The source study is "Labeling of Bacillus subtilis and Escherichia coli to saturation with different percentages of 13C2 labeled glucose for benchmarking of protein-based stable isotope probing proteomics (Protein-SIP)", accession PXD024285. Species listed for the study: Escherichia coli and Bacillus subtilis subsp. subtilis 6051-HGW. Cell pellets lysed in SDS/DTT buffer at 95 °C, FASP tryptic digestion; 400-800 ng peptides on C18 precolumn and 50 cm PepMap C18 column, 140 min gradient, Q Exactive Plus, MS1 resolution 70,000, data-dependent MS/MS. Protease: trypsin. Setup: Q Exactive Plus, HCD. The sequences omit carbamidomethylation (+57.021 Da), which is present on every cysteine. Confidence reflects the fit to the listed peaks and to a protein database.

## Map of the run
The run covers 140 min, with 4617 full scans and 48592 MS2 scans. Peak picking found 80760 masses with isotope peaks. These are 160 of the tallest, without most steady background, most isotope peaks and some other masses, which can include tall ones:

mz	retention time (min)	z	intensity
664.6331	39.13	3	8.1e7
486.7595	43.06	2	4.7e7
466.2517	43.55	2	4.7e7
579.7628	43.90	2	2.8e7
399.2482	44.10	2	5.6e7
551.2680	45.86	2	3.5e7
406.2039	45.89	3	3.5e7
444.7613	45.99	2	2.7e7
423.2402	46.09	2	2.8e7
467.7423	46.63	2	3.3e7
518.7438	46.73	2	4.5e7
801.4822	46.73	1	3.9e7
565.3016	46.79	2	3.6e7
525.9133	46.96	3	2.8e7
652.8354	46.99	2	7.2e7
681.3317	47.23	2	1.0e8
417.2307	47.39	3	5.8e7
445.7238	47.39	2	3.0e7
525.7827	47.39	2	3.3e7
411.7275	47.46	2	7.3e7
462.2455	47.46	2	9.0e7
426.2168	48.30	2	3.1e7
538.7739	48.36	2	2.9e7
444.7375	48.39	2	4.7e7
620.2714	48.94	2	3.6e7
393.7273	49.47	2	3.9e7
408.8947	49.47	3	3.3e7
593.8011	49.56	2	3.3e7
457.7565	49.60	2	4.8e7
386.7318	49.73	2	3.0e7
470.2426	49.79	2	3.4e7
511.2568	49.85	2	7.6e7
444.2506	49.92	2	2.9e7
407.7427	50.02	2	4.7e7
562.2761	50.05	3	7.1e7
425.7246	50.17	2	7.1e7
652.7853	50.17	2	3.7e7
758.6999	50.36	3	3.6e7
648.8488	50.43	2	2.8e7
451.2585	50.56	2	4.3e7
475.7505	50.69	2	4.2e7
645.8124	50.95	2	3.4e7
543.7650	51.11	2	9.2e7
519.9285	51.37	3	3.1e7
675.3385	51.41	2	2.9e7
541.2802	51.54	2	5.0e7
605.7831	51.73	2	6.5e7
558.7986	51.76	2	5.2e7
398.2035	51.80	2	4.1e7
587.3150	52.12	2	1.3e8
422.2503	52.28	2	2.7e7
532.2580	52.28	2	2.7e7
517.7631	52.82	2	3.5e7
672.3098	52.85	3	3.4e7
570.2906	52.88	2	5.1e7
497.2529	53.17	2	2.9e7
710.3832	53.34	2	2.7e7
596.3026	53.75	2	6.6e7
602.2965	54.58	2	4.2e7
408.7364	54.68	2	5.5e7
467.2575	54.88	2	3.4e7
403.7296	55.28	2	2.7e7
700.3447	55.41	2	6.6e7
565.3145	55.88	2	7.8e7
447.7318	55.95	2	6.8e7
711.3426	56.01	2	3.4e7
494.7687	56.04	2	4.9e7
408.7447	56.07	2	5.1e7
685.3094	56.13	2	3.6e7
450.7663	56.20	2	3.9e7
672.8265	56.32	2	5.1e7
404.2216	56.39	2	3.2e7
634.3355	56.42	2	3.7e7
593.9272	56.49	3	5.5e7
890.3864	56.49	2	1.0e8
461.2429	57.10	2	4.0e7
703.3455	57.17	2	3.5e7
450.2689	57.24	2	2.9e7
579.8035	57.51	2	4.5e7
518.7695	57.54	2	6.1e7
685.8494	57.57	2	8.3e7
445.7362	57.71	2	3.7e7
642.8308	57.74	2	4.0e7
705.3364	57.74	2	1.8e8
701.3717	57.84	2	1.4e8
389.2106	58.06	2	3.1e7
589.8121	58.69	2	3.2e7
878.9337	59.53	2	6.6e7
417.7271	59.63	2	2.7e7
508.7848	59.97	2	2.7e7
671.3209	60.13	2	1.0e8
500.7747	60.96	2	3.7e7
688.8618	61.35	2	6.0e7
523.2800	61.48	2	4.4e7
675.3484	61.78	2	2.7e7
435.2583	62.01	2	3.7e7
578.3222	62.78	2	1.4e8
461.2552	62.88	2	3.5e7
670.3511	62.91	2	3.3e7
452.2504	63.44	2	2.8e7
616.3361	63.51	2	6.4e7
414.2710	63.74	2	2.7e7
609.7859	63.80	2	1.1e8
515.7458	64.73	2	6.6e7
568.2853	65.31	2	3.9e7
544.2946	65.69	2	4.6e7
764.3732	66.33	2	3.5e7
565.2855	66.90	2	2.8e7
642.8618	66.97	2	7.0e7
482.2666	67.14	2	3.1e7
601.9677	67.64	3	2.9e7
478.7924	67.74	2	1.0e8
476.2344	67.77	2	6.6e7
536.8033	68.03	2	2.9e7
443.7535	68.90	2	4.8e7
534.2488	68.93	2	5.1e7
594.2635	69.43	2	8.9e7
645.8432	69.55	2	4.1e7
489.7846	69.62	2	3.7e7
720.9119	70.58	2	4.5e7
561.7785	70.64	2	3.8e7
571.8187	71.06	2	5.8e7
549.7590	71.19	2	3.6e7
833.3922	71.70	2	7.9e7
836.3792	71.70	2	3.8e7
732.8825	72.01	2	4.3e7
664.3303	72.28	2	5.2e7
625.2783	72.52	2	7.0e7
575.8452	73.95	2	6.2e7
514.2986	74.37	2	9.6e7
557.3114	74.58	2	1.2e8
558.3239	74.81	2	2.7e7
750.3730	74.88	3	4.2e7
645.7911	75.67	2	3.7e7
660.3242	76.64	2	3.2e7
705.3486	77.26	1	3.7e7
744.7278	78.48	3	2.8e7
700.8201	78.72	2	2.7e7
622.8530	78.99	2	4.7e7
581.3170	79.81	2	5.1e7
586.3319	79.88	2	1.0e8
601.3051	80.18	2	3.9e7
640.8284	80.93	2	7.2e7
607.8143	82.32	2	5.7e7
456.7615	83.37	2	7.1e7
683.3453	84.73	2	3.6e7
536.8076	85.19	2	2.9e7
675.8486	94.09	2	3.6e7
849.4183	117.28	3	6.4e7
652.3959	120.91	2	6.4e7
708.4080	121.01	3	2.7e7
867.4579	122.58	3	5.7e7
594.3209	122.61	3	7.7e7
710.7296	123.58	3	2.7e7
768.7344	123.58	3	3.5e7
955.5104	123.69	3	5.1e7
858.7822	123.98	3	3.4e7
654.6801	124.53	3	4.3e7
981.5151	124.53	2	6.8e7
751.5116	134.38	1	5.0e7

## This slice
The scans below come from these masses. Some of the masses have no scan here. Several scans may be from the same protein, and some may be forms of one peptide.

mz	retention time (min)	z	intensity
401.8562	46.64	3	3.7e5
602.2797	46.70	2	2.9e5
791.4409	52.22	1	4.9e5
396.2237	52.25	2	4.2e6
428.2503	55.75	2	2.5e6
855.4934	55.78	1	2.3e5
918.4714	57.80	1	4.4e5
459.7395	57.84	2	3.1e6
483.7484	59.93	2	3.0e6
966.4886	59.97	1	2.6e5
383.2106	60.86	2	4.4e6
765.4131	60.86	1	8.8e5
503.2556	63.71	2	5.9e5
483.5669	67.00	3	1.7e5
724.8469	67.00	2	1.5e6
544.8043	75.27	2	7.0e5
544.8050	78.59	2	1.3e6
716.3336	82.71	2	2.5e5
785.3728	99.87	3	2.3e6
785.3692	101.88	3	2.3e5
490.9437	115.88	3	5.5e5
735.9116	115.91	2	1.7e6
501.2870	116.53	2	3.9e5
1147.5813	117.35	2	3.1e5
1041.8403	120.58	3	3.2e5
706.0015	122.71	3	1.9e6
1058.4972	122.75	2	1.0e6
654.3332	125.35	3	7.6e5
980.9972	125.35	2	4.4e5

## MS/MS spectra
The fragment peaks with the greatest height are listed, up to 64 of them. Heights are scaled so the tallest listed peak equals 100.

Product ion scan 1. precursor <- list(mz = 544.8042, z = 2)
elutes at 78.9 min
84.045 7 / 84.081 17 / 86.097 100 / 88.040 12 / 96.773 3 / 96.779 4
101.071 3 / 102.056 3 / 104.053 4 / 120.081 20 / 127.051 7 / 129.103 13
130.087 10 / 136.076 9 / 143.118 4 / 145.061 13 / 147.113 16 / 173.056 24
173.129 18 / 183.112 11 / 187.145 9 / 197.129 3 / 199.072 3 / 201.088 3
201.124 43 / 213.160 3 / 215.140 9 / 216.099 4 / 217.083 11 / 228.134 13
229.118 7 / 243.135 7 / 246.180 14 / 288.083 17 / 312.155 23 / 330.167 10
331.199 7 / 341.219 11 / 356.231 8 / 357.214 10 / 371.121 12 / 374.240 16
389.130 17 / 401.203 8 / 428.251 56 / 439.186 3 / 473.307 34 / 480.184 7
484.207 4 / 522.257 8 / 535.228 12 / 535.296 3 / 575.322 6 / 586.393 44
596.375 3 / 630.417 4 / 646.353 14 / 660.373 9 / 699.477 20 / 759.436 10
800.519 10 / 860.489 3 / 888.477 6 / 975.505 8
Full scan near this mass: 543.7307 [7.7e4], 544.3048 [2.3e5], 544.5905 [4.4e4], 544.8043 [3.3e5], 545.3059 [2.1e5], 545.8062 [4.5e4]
What each peak is: y1 at 147.113, y3 at 331.199, y4 at 428.251, y5 at 575.322, y6 at 646.353, y7 at 759.436, y8 at 888.477, y9 at 975.505, b2 at 201.124, b3 at 330.167, y1-18 at 129.103, y1-17 at 130.087, b2-18 at 183.112, b3-18 at 312.155, a2 at 173.129, SE-18 internal at 199.072, EL-28 internal at 215.140, SE internal at 217.083, EL internal at 243.135, SELA internal at 401.203, immonium E-18 at 84.045, immonium K-17 at 84.081, immonium L/I at 86.097, immonium E at 102.056, immonium F at 120.081
Ranked matches:
- ISELAFPPSK | firm
Another precursor seems to contribute: DGDTLLVQVK, charge 2, m/z 544.30; its peaks: b2 at 173.056, y2 at 246.180, b3 at 288.083, y3 at 374.240, b4 at 389.130, y4 at 473.307, y5 at 586.393, y6 at 699.477, y7 at 800.519

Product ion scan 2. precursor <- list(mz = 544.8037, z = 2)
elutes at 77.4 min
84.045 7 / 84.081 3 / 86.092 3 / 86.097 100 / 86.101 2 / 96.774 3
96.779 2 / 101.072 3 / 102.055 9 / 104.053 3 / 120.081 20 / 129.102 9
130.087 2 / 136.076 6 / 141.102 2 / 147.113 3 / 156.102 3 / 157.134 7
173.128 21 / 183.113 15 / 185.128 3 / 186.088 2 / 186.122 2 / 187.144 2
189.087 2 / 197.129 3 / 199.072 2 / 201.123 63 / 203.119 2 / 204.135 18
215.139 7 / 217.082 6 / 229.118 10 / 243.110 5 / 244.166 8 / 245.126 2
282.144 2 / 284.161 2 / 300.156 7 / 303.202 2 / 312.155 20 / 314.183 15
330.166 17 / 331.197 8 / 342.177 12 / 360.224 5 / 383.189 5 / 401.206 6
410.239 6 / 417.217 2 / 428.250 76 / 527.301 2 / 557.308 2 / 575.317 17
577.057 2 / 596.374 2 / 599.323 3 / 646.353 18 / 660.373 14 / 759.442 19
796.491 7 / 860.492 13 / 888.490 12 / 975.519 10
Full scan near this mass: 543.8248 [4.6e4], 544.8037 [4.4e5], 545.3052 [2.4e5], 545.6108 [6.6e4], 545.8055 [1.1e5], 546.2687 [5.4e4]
The same precursor as scan 1. The peaks in common include scan 1's y1, y3, y4, y5, y6, y7, y8 and y9.
What each peak is: y1 at 147.113, y3 at 331.197, y4 at 428.250, y5 at 575.317, y6 at 646.353, y7 at 759.442, y8 at 888.490, y9 at 975.519, b2 at 201.123, b3 at 330.166, y1-18 at 129.102, y1-17 at 130.087, y4-18 at 410.239, y5-18 at 557.308, b2-18 at 183.113, b3-18 at 312.155, a2 at 173.128, LA-28 internal at 157.134, LA internal at 185.128, SE-28 internal at 189.087, SE-18 internal at 199.072, SE internal at 217.082, FP internal at 245.126, PPS internal at 282.144, SELA internal at 401.206, immonium E-18 at 84.045, immonium K-17 at 84.081, immonium L/I at 86.097, immonium E at 102.055, immonium F at 120.081
Ranked matches:
- ISELAFPPSK | firm

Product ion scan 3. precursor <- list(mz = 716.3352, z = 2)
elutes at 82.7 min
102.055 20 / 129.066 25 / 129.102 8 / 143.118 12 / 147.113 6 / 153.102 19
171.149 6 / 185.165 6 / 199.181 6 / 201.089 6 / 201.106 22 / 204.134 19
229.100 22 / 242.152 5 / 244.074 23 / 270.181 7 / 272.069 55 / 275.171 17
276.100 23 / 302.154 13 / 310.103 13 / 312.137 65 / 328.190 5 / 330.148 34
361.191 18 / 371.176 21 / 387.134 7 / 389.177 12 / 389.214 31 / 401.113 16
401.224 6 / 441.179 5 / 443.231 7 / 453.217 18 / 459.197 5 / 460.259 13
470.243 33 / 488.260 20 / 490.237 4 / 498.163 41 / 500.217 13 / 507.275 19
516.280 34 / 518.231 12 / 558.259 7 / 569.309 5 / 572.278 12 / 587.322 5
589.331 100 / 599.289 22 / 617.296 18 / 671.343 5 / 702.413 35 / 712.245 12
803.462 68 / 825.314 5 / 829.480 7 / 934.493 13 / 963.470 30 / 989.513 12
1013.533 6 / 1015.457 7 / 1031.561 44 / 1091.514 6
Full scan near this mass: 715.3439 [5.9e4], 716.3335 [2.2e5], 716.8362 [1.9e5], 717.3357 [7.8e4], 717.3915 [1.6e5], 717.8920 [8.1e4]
What each peak is: y1 at 147.113, y2 at 204.134, y3 at 275.171, y4 at 389.214, y6 at 589.331, y7 at 702.413, y8 at 803.462, y10 at 1031.561, y10^2 at 516.280, b2 at 272.069, b3 at 401.113, b4 at 498.163, y1-18 at 129.102, y10-18^2 at 507.275, b6-18 at 712.245, a2 at 244.074, AG internal at 129.066, PM-28 internal at 201.106, PM internal at 229.100, PMT-18 internal at 312.137, PMT internal at 330.148, CEP internal at 387.134, PMTI internal at 443.231, immonium E at 102.055
Ranked matches:
- (-17.03)-QCEPMTITVNAGK | firm

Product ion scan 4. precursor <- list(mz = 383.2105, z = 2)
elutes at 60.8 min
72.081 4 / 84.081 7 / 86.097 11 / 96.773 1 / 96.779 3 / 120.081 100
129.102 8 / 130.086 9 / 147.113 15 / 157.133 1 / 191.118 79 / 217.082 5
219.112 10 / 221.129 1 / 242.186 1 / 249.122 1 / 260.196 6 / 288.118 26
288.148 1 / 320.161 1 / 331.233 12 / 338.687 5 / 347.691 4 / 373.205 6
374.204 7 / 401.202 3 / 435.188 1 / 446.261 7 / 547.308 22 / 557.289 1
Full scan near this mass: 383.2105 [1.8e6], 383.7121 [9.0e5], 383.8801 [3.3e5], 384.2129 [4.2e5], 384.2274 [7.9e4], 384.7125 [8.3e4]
What each peak is: y1 at 147.113, y2 at 260.196, y3 at 331.233, y4 at 446.261, y5 at 547.308, y6^2 at 347.691, b2 at 219.112, b3 at 320.161, b4 at 435.188, y1-18 at 129.102, y1-17 at 130.086, y2-18 at 242.186, y6-18^2 at 338.687, a2 at 191.118, parent-18^2 at 374.204, TD internal at 217.082, FT-28 internal at 221.129, FT internal at 249.122, TDA internal at 288.118, TDAI internal at 401.202, immonium K-17 at 84.081, immonium L/I at 86.097, immonium F at 120.081
Ranked matches:
- AFTDAIK | firm

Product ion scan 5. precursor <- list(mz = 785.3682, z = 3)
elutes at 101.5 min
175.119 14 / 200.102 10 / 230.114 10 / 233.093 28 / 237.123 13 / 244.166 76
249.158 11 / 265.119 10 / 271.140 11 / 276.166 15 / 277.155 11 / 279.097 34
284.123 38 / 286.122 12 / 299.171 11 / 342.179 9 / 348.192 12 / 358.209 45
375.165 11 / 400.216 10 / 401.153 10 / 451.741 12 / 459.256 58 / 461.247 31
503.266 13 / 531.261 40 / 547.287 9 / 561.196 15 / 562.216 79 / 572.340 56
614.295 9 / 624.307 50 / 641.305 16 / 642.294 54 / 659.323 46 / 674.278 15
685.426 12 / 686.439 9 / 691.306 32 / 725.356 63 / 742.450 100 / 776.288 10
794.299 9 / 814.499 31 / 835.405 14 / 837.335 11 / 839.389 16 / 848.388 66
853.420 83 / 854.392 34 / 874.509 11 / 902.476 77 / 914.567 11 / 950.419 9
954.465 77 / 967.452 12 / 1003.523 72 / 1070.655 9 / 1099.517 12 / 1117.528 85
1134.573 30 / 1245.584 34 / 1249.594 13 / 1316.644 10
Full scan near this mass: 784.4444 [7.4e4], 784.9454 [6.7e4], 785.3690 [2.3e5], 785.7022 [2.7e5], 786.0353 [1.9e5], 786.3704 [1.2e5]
What each peak is: y2 at 244.166, y3 at 358.209, y4 at 459.256, y5 at 572.340, y6 at 685.426, y7 at 742.450, y8 at 902.476, y8^2 at 451.741, y9 at 1003.523, y10 at 1134.573, y11 at 1249.594, y15^2 at 848.388, b2 at 233.093, b5 at 531.261, b6 at 659.323, y10-17 at 1117.528, y15-18^2 at 839.389, b3-18 at 286.122, b4-17 at 401.153, b6-18 at 641.305, b6-17 at 642.294, a5 at 503.266, YD internal at 279.097, PGE internal at 284.123, ANL internal at 299.171, TANL internal at 400.216, PGEYD internal at 562.216
Ranked matches:
- MTANLQPGEYDMTCGLLTNPK | firm

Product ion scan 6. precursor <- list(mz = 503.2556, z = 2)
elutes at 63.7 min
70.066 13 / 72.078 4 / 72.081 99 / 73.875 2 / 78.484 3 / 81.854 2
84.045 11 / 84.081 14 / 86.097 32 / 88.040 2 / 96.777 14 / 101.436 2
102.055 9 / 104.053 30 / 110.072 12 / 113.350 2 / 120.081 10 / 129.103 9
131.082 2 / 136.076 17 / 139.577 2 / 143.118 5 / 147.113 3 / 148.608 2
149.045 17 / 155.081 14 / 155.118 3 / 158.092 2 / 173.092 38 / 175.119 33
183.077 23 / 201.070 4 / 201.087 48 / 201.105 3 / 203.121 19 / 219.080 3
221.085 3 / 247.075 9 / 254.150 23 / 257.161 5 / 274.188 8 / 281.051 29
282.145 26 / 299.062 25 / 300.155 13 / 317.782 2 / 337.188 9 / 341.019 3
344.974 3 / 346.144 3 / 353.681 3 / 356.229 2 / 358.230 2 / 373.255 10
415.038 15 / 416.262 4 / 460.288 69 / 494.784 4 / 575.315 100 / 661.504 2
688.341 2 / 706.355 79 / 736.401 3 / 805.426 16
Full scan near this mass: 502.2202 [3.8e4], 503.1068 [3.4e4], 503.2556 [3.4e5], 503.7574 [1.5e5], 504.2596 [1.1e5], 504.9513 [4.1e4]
What each peak is: y1 at 175.119, y2 at 274.188, y3 at 373.255, y4 at 460.288, y5 at 575.315, y6 at 706.355, y6^2 at 353.681, y7 at 805.426, b2 at 201.087, b3 at 300.155, y1-17 at 158.092, y2-17 at 257.161, y3-17 at 356.229, y6-18 at 688.341, b2-18 at 183.077, b3-18 at 282.145, a1 at 102.055, a2 at 173.092, MD-28 internal at 219.080, MD internal at 247.075, VMD internal at 346.144, immonium V at 72.081, immonium E-18 at 84.045, immonium D at 88.040, immonium M at 104.053
Ranked matches:
- EAVMDSVVR | firm

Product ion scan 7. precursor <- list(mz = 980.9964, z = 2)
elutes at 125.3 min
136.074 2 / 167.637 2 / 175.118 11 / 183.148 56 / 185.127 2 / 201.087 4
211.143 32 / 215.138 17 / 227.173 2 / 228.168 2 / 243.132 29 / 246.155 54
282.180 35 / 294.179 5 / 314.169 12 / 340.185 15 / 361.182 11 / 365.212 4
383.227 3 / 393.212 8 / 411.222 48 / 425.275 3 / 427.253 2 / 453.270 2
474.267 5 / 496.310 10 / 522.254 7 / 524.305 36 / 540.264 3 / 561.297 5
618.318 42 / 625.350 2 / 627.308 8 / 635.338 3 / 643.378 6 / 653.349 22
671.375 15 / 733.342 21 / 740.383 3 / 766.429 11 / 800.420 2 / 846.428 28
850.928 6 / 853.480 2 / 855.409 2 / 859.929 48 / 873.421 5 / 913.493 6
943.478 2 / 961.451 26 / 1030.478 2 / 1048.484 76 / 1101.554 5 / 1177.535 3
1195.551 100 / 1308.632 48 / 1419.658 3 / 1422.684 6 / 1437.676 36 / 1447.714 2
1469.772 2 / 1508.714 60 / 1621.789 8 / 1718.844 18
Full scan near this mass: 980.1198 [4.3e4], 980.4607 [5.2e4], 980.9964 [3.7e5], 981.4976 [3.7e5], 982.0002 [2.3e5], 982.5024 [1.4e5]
What each peak is: y1 at 175.118, y2 at 246.155, y3 at 361.182, y4 at 474.267, y5 at 561.297, y6 at 618.318, y7 at 733.342, y8 at 846.428, y9 at 961.451, y10 at 1048.484, y11 at 1195.551, y12 at 1308.632, y13 at 1437.676, y14 at 1508.714, y15 at 1621.789, y16 at 1718.844, y16^2 at 859.929, b2 at 243.132, b3 at 340.185, b4 at 453.270, b5 at 524.305, b6 at 653.349, b7 at 766.429, b8 at 913.493, y10-18 at 1030.478, y11-18 at 1177.535, y13-18 at 1419.658, y16-18^2 at 850.928, b6-18 at 635.338, a2 at 215.138, a4 at 425.275, a5 at 496.310, a6 at 625.350, PI-28 internal at 183.148, IA internal at 185.127, AE internal at 201.087, PI internal at 211.143, PIA internal at 282.180, IAE internal at 314.169, EPIA internal at 411.222, IAEL internal at 427.253, PIAELF internal at 671.375
Ranked matches:
- IEPIAELFSDLDGSIDAR | firm

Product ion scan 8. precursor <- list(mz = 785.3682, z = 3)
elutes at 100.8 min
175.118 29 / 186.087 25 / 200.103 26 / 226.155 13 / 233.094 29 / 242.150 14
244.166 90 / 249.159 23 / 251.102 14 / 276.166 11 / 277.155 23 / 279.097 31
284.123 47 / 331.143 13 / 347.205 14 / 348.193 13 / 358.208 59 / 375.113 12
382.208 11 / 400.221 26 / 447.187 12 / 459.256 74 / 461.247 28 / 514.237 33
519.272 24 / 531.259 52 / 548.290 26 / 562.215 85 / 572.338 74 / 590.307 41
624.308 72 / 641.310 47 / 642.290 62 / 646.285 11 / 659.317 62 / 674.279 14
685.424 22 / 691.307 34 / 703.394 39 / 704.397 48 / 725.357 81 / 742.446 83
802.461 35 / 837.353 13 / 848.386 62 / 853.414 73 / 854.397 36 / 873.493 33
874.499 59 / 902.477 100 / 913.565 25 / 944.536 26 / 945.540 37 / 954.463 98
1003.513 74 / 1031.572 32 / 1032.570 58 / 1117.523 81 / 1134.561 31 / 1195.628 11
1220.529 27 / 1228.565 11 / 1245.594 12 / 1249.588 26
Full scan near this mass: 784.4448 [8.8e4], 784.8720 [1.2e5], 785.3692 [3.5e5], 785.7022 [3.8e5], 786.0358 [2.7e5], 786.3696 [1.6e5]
The same precursor as scan 5. The peaks in common include that scan's y5, y6, y7, y8, y9, y10, y11 and y15^2.
What each peak is: y2 at 244.166, y3 at 358.208, y4 at 459.256, y5 at 572.338, y6 at 685.424, y7 at 742.446, y8 at 902.477, y9 at 1003.513, y10 at 1134.561, y11 at 1249.588, y15^2 at 848.386, b2 at 233.094, b5 at 531.259, b6 at 659.317, b11 at 1220.529, y2-18 at 226.155, y10-17 at 1117.523, b5-17 at 514.237, b6-18 at 641.310, b6-17 at 642.290, AN internal at 186.087, LQ internal at 242.150, PGE internal at 284.123, CGL internal at 331.143, TANL internal at 400.221, PGEY internal at 447.187, PGEYD internal at 562.215
Ranked matches:
- MTANLQPGEYDMTCGLLTNPK | firm
Another precursor seems to contribute: YDANNIYLAAQYTQTYNATR, charge 3, m/z 785.37; its peaks: y1 at 175.118, y2 at 276.166, b2 at 279.097, y3 at 347.205, y4 at 461.247, y5 at 624.308, b6 at 691.307, y6 at 725.357, y7 at 853.414, y8 at 954.463

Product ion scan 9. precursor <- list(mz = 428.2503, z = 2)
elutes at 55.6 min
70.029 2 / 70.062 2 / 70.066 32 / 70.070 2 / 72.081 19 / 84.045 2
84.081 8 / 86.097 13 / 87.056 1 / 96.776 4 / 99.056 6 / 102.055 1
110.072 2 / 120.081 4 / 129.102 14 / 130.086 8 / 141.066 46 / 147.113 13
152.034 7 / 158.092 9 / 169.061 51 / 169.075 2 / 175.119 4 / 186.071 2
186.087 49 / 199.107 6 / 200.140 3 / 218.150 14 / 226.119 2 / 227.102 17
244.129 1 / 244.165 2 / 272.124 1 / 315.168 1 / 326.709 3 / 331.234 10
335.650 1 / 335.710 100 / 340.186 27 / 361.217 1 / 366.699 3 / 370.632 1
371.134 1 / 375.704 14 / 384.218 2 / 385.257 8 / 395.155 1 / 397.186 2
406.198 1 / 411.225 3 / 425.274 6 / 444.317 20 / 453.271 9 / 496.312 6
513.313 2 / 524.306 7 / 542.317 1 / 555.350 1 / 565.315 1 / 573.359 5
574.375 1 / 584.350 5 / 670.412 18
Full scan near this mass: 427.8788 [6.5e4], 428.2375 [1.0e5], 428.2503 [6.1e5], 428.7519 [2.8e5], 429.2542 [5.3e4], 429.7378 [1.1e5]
What each peak is: y1 at 147.113, y2 at 218.150, y3 at 331.234, y4 at 444.317, y5 at 573.359, y6 at 670.412, y6^2 at 335.710, b2 at 186.087, y1-18 at 129.102, y1-17 at 130.086, y2-18 at 200.140, y5-18 at 555.350, y6-18^2 at 326.709, y7-17^2 at 384.218, b2-17 at 169.061, b4-17 at 395.155, a2 at 158.092, PE-28 internal at 199.107, PE internal at 227.102, PEL internal at 340.186, PELL internal at 453.271, PELLA internal at 524.306, immonium P at 70.066, immonium E-18 at 84.045, immonium K-17 at 84.081, immonium L/I at 86.097, immonium N at 87.056, immonium E at 102.055
Ranked matches:
- ANPELLAK | firm

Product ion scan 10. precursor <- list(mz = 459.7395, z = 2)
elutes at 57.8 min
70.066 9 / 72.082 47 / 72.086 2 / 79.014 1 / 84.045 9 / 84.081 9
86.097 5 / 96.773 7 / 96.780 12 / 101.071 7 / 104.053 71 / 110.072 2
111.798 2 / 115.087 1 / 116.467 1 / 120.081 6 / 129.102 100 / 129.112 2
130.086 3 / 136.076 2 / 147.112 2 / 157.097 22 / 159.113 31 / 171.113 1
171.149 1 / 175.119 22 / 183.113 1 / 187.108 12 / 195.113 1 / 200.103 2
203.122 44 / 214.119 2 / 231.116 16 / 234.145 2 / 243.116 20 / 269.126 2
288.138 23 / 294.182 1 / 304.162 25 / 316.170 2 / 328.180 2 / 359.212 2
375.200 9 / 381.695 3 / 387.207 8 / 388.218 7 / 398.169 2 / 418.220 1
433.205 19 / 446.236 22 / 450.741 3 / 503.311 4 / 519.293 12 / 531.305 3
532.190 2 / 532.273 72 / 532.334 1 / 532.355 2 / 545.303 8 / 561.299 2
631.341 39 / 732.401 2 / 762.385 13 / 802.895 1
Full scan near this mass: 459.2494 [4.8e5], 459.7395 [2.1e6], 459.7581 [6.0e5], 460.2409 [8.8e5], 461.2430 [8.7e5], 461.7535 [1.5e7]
What each peak is: y1 at 175.119, y2 at 304.162, y3 at 433.205, y4 at 532.273, y5 at 631.341, y6 at 762.385, y6^2 at 381.695, b2 at 157.097, b3 at 288.138, b4 at 387.207, a2 at 129.102, a4 at 359.212, VM-28 internal at 203.122, VM internal at 231.116, immonium V at 72.082, immonium E-18 at 84.045, immonium M at 104.053, immonium R at 129.112
Ranked matches:
- GVMVVEER | firm

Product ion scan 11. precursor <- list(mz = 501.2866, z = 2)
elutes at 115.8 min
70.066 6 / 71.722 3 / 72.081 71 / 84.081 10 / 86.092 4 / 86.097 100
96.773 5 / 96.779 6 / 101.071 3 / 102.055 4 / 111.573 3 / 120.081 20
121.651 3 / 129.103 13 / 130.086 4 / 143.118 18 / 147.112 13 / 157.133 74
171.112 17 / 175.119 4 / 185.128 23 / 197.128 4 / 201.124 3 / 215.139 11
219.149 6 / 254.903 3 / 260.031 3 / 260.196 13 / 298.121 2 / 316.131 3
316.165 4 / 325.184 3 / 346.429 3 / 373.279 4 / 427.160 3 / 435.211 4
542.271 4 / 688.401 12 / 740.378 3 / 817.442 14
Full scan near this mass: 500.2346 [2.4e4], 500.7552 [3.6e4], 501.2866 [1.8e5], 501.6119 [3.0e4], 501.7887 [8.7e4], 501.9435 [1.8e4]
What each peak is: y1 at 147.112, y2 at 260.196, y3 at 373.279, y5 at 688.401, y6 at 817.442, b2 at 185.128, y1-18 at 129.103, y1-17 at 130.086, a2 at 157.133, EW internal at 316.131, immonium K-17 at 84.081, immonium L/I at 86.097, immonium E at 102.055
Ranked matches:
- ALEWEILK | firm

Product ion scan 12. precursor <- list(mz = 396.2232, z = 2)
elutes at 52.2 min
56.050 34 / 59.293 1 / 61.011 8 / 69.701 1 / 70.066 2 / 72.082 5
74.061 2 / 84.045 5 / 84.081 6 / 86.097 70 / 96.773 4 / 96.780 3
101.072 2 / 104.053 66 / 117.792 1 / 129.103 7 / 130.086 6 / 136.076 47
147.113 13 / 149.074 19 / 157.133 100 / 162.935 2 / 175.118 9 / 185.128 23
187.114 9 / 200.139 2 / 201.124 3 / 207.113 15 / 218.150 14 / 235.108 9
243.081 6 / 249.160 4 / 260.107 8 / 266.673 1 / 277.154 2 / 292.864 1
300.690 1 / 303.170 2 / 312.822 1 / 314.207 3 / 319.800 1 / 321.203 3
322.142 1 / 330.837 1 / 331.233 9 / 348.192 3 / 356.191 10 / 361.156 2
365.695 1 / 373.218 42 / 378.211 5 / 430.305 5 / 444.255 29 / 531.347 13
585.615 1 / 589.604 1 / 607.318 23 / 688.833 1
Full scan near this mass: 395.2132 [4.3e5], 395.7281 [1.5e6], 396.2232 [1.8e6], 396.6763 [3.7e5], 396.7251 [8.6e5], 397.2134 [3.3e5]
What each peak is: y1 at 175.118, y3 at 373.218, y4 at 444.255, y5 at 607.318, b2 at 185.128, b3 at 348.192, y3-17 at 356.191, a2 at 157.133, YA-28 internal at 207.113, YA internal at 235.108, LY-28 internal at 249.160, LY internal at 277.154, immonium P at 70.066, immonium T at 74.061, immonium L/I at 86.097, immonium Y at 136.076
Ranked matches:
- ALYAPTR | good

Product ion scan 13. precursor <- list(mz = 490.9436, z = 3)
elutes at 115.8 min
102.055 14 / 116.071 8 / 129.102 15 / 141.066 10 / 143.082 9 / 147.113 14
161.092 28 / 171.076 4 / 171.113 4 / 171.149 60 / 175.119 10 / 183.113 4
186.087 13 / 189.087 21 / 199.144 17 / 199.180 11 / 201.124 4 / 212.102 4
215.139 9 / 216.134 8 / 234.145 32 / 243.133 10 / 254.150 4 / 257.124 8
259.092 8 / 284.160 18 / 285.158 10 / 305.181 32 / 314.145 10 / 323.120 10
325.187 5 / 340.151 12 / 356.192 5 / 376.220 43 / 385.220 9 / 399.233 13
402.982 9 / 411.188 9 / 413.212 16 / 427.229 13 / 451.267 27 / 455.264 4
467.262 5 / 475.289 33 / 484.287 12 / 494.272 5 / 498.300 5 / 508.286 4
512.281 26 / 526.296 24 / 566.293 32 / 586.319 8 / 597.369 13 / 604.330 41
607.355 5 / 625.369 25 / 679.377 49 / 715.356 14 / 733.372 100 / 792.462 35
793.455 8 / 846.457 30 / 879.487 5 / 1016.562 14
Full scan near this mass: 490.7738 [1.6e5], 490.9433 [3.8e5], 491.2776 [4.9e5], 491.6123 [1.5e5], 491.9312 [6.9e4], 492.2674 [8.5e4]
What each peak is: y1 at 147.113, y2 at 234.145, y3 at 305.181, y4 at 376.220, y5 at 475.289, y6 at 604.330, y7 at 733.372, y8 at 846.457, y10 at 1016.562, b2 at 199.144, b6 at 455.264, b7 at 512.281, b8 at 625.369, y1-18 at 129.102, y2-18 at 216.134, y6-18 at 586.319, y7-18 at 715.356, b7-18 at 494.272, b8-18 at 607.355, a2 at 171.149, a7 at 484.287, a8 at 597.369, AA internal at 143.082, GL internal at 171.113, GGA internal at 186.087, IE-28 internal at 215.139, IE internal at 243.133, GGAA internal at 257.124, EE internal at 259.092, VGGA internal at 285.158, immonium E at 102.055
Ranked matches:
- VVGGAAGLIEEVAASK | firm

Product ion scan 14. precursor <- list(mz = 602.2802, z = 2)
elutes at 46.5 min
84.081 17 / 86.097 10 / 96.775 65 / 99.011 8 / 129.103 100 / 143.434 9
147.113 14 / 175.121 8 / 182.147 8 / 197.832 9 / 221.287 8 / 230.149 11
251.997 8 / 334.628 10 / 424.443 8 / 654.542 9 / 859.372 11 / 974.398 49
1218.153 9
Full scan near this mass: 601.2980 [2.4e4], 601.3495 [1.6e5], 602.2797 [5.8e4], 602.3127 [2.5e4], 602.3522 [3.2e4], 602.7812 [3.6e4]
What each peak is: y1 at 147.113, y7 at 859.372, y8 at 974.398, b2 at 230.149, y1-18 at 129.103, immonium K-17 at 84.081
Ranked matches:
- TKDGFETYDK | good

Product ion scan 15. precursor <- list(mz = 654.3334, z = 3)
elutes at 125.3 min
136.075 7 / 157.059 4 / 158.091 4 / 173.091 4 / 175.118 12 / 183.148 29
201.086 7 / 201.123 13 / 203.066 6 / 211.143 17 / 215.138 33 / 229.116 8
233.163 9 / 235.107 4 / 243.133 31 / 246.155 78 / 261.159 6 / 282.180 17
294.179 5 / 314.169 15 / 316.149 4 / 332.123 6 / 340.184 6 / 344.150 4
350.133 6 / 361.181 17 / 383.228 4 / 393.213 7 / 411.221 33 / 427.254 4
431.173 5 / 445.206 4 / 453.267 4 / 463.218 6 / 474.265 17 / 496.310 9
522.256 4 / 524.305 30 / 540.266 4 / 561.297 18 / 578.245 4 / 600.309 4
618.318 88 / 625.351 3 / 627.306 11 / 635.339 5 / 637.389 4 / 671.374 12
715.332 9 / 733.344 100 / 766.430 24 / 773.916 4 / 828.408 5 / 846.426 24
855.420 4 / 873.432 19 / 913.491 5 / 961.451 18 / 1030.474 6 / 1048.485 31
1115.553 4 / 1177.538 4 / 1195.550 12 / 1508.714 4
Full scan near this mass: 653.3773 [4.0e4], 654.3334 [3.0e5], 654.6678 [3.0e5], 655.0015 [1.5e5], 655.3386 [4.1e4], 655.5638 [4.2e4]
Same neutral mass as scan 7, in a different charge state and at about the same time. The peaks in common include that scan's y5, y6, y7, y8, y9, y10, y11 and y14.
What each peak is: y1 at 175.118, y2 at 246.155, y3 at 361.181, y4 at 474.265, y5 at 561.297, y6 at 618.318, y7 at 733.344, y8 at 846.426, y9 at 961.451, y10 at 1048.485, y11 at 1195.550, y14 at 1508.714, b2 at 243.133, b3 at 340.184, b4 at 453.267, b5 at 524.305, b7 at 766.430, b8 at 913.491, b10 at 1115.553, y1-17 at 158.091, y6-18 at 600.309, y7-18 at 715.332, y10-18 at 1030.474, y11-18 at 1177.538, b6-18 at 635.339, a2 at 215.138, a5 at 496.310, AE-28 internal at 173.091, PI-28 internal at 183.148, AE internal at 201.086, SI internal at 201.123, SD internal at 203.066, PI internal at 211.143, DL internal at 229.116, LF-28 internal at 233.163, FS internal at 235.107, LF internal at 261.159, PIA internal at 282.180, IAE internal at 314.169, SDL internal at 316.149, FSD-18 internal at 332.123, FSD internal at 350.133, EPIA internal at 411.221, IAEL internal at 427.254, SDLD internal at 431.173, LFSD internal at 463.218, PIAELF internal at 671.374
Ranked matches:
- IEPIAELFSDLDGSIDAR | firm

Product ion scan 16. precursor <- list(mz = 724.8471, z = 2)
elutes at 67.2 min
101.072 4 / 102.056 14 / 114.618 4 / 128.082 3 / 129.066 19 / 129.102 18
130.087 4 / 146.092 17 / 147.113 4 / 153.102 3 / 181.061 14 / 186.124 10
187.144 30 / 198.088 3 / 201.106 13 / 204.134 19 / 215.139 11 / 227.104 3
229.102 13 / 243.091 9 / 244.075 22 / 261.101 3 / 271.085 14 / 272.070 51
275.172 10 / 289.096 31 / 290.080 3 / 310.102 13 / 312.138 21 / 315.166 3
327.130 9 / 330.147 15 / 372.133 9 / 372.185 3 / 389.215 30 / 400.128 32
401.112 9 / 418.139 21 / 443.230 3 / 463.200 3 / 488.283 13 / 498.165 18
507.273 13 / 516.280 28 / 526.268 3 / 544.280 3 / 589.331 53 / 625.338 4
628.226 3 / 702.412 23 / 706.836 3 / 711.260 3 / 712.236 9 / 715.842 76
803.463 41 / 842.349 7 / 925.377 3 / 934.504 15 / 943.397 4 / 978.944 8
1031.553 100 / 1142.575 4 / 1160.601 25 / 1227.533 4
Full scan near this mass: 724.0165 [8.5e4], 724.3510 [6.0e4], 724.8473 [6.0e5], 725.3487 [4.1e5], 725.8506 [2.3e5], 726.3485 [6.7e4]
Relative to scan 3, the neutral mass is about 17.02 Da heavier. Shared peaks include that scan's y2, y3, y4, y6, y7, y8, y10 and y10^2. Moved by the same mass: scan 3's b2 to 289.096, b3 to 418.139.
What each peak is: y1 at 147.113, y2 at 204.134, y3 at 275.172, y4 at 389.215, y5 at 488.283, y6 at 589.331, y7 at 702.412, y8 at 803.463, y9 at 934.504, y10 at 1031.553, y10^2 at 516.280, y11 at 1160.601, b2 at 289.096, b3 at 418.139, y1-18 at 129.102, y1-17 at 130.087, y2-18 at 186.124, y4-17 at 372.185, y10-18^2 at 507.273, b2-18 at 271.085, b2-17 at 272.070, b3-18 at 400.128, b3-17 at 401.112, b4-17 at 498.165, b5-18 at 628.226, b7-18 at 842.349, b8-18 at 943.397, a1 at 101.072, a2 at 261.101, parent-18^2 at 715.842, AG internal at 129.066, TI-28 internal at 187.144, PM-28 internal at 201.106, TI internal at 215.139, EP internal at 227.104, PM internal at 229.102, CE internal at 290.080, PMT-18 internal at 312.138, TVN internal at 315.166, PMT internal at 330.147, PMTI internal at 443.230, PMTIT internal at 544.280, immonium E at 102.056
Ranked matches:
- QCEPMTITVNAGK | firm

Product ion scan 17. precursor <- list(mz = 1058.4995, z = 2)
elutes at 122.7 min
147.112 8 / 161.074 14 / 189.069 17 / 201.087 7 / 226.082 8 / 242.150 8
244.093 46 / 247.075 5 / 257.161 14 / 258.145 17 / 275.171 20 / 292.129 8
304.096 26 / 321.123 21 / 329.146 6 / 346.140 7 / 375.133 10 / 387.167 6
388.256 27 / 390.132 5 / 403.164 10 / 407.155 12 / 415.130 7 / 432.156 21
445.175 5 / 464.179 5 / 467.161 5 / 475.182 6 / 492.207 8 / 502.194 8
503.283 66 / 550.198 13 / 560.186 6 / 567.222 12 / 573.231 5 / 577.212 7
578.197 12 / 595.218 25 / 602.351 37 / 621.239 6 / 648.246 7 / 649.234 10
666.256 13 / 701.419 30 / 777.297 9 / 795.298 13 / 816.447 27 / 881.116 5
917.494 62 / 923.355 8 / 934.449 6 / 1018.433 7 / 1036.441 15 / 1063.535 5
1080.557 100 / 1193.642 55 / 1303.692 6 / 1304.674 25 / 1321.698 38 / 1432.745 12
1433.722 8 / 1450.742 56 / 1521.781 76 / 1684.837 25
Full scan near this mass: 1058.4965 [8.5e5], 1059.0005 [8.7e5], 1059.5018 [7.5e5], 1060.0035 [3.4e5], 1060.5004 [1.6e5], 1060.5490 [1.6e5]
What each peak is: y1 at 147.112, y2 at 275.171, y3 at 388.256, y4 at 503.283, y5 at 602.351, y6 at 701.419, y7 at 816.447, y8 at 917.494, y9 at 1080.557, y10 at 1193.642, y11 at 1321.698, y12 at 1450.742, y13 at 1521.781, y14 at 1684.837, b2 at 189.069, b3 at 304.096, b4 at 432.156, b5 at 595.218, b6 at 666.256, b7 at 795.298, b8 at 923.355, b9 at 1036.441, y2-18 at 257.161, y2-17 at 258.145, y9-17 at 1063.535, y11-18 at 1303.692, y11-17 at 1304.674, y12-18 at 1432.745, y12-17 at 1433.722, b4-17 at 415.130, b5-18 at 577.212, b5-17 at 578.197, b6-18 at 648.246, b6-17 at 649.234, b9-18 at 1018.433, a2 at 161.074, a5 at 567.222, AE internal at 201.087, QL internal at 242.150, DQ internal at 244.093, MD internal at 247.075, QY internal at 292.129, AEQ internal at 329.146, MDQ internal at 375.133, DQY internal at 407.155, QYAE internal at 492.207
Ranked matches:
- GMDQYAEQLYTDVVDLQK | firm

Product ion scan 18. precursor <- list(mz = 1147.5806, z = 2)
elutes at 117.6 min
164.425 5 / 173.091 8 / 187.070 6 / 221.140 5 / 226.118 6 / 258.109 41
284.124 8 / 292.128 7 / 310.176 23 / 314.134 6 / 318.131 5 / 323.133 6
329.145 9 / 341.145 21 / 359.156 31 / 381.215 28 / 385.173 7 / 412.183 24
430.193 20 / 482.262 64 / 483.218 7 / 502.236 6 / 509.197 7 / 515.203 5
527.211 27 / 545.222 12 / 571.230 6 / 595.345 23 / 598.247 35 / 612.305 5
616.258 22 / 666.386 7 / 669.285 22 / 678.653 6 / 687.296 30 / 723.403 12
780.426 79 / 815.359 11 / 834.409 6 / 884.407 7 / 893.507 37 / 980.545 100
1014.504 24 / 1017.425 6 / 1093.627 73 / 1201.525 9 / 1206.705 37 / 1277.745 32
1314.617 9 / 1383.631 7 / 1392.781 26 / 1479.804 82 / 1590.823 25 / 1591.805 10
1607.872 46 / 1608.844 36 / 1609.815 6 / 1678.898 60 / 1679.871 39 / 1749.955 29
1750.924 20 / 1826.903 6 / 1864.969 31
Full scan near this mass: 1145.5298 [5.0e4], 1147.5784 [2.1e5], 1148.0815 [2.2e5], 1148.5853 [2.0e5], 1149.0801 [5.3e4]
What each peak is: y2 at 310.176, y3 at 381.215, y4 at 482.262, y5 at 595.345, y6 at 666.386, y7 at 723.403, y8 at 780.426, y9 at 893.507, y10 at 980.545, y11 at 1093.627, y12 at 1206.705, y13 at 1277.745, y14 at 1392.781, y15 at 1479.804, y16 at 1607.872, y17 at 1678.898, y18 at 1749.955, y19 at 1864.969, b2 at 187.070, b3 at 258.109, b4 at 359.156, b5 at 430.193, b6 at 545.222, b7 at 616.258, b8 at 687.296, b9 at 815.359, b11 at 1017.425, b13 at 1201.525, b14 at 1314.617, y16-17 at 1590.823, b4-18 at 341.145, b5-18 at 412.183, b6-18 at 527.211, b7-18 at 598.247, b8-18 at 669.285, b15-18 at 1383.631, AT internal at 173.091, ADAA internal at 329.145
Ranked matches:
- GEATADAAQSDALLSLGGAITAYK | firm

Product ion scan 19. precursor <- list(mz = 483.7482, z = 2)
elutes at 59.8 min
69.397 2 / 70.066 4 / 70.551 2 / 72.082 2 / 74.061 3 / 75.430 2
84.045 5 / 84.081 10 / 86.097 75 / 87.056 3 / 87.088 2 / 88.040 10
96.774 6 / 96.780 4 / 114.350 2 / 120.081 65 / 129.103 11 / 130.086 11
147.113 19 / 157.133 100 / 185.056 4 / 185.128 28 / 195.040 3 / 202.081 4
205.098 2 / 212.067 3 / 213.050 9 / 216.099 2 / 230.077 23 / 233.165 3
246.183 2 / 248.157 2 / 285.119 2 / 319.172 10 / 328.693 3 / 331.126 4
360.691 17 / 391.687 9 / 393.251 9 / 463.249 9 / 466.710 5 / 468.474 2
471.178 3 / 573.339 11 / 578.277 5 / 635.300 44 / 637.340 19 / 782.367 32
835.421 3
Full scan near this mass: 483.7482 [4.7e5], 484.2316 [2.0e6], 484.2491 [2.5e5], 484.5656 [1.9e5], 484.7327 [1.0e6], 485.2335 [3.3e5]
What each peak is: y1 at 147.113, y2 at 248.157, y4 at 463.249, y5 at 578.277, y6 at 635.300, y7 at 782.367, y7^2 at 391.687, b2 at 185.128, y1-18 at 129.103, y1-17 at 130.086, a2 at 157.133, DN-28 internal at 202.081, FG internal at 205.098, NT internal at 216.099, DN internal at 230.077, DNT internal at 331.126, immonium T at 74.061, immonium K-17 at 84.081, immonium L/I at 86.097, immonium N at 87.056, immonium D at 88.040, immonium F at 120.081
Ranked matches:
- ALFGDNTTK | firm

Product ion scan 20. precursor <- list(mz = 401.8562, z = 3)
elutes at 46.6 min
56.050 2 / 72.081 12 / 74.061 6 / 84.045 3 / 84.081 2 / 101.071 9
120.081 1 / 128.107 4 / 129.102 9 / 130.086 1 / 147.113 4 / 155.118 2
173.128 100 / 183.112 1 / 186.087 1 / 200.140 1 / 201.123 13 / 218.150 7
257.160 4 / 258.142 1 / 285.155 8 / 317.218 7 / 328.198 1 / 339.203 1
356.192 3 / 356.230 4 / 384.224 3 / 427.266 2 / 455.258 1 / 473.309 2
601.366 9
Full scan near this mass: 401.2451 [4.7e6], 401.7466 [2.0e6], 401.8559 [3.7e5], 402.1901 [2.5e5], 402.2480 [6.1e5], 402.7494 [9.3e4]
What each peak is: y1 at 147.113, y1^2 at 74.061, y1-18 at 129.102, y1-17 at 130.086, immonium E-18 at 84.045, immonium K-17 at 84.081, immonium F at 120.081
Ranked matches:
- TKDGFETYDK | tentative

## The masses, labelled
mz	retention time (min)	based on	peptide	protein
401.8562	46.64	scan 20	TKDGFETYDK (uncertain)	efeO, if the peptide is right
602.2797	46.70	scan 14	TKDGFETYDK	efeO
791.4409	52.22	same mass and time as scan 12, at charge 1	ALYAPTR	efeO
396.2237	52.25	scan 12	ALYAPTR	efeO
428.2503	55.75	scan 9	ANPELLAK	efeO
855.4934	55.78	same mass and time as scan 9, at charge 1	ANPELLAK	efeO
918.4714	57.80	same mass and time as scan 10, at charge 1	GVMVVEER	efeO
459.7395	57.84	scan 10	GVMVVEER	efeO
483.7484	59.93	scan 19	ALFGDNTTK	efeO
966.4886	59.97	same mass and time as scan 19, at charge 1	ALFGDNTTK	efeO
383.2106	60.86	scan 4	AFTDAIK	efeO
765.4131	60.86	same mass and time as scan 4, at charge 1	AFTDAIK	efeO
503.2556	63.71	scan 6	EAVMDSVVR	prkB
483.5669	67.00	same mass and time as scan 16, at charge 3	QCEPMTITVNAGK	efeO
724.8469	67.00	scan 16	QCEPMTITVNAGK	efeO
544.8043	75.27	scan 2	ISELAFPPSK	efeO
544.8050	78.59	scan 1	ISELAFPPSK	efeO
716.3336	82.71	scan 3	(-17.03)-QCEPMTITVNAGK	efeO
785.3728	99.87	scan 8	MTANLQPGEYDMTCGLLTNPK	efeO
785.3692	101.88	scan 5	MTANLQPGEYDMTCGLLTNPK	efeO
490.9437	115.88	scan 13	VVGGAAGLIEEVAASK	efeO
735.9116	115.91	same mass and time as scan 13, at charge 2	VVGGAAGLIEEVAASK	efeO
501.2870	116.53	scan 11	ALEWEILK	efeO
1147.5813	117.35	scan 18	GEATADAAQSDALLSLGGAITAYK	efeO
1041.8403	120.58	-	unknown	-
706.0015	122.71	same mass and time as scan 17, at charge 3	GMDQYAEQLYTDVVDLQK	efeO
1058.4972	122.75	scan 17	GMDQYAEQLYTDVVDLQK	efeO
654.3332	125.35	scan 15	IEPIAELFSDLDGSIDAR	efeO
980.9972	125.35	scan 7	IEPIAELFSDLDGSIDAR	efeO

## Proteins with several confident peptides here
- Scans 1, 2, 3, 4, 5, 7, 8, 9, 10, 11, 12, 13, 14, 15, 16, 17, 18 and 19: 14 peptides of Iron uptake system component EfeO (efeO, P0AB24). These scans cover residues 40-52, 64-79, 90-110, 117-140, 156-162, 171-177, 183-200, 222-248, 250-275, 312-319 and 336-345 of its 375 residues. Scan 20 may belong here too.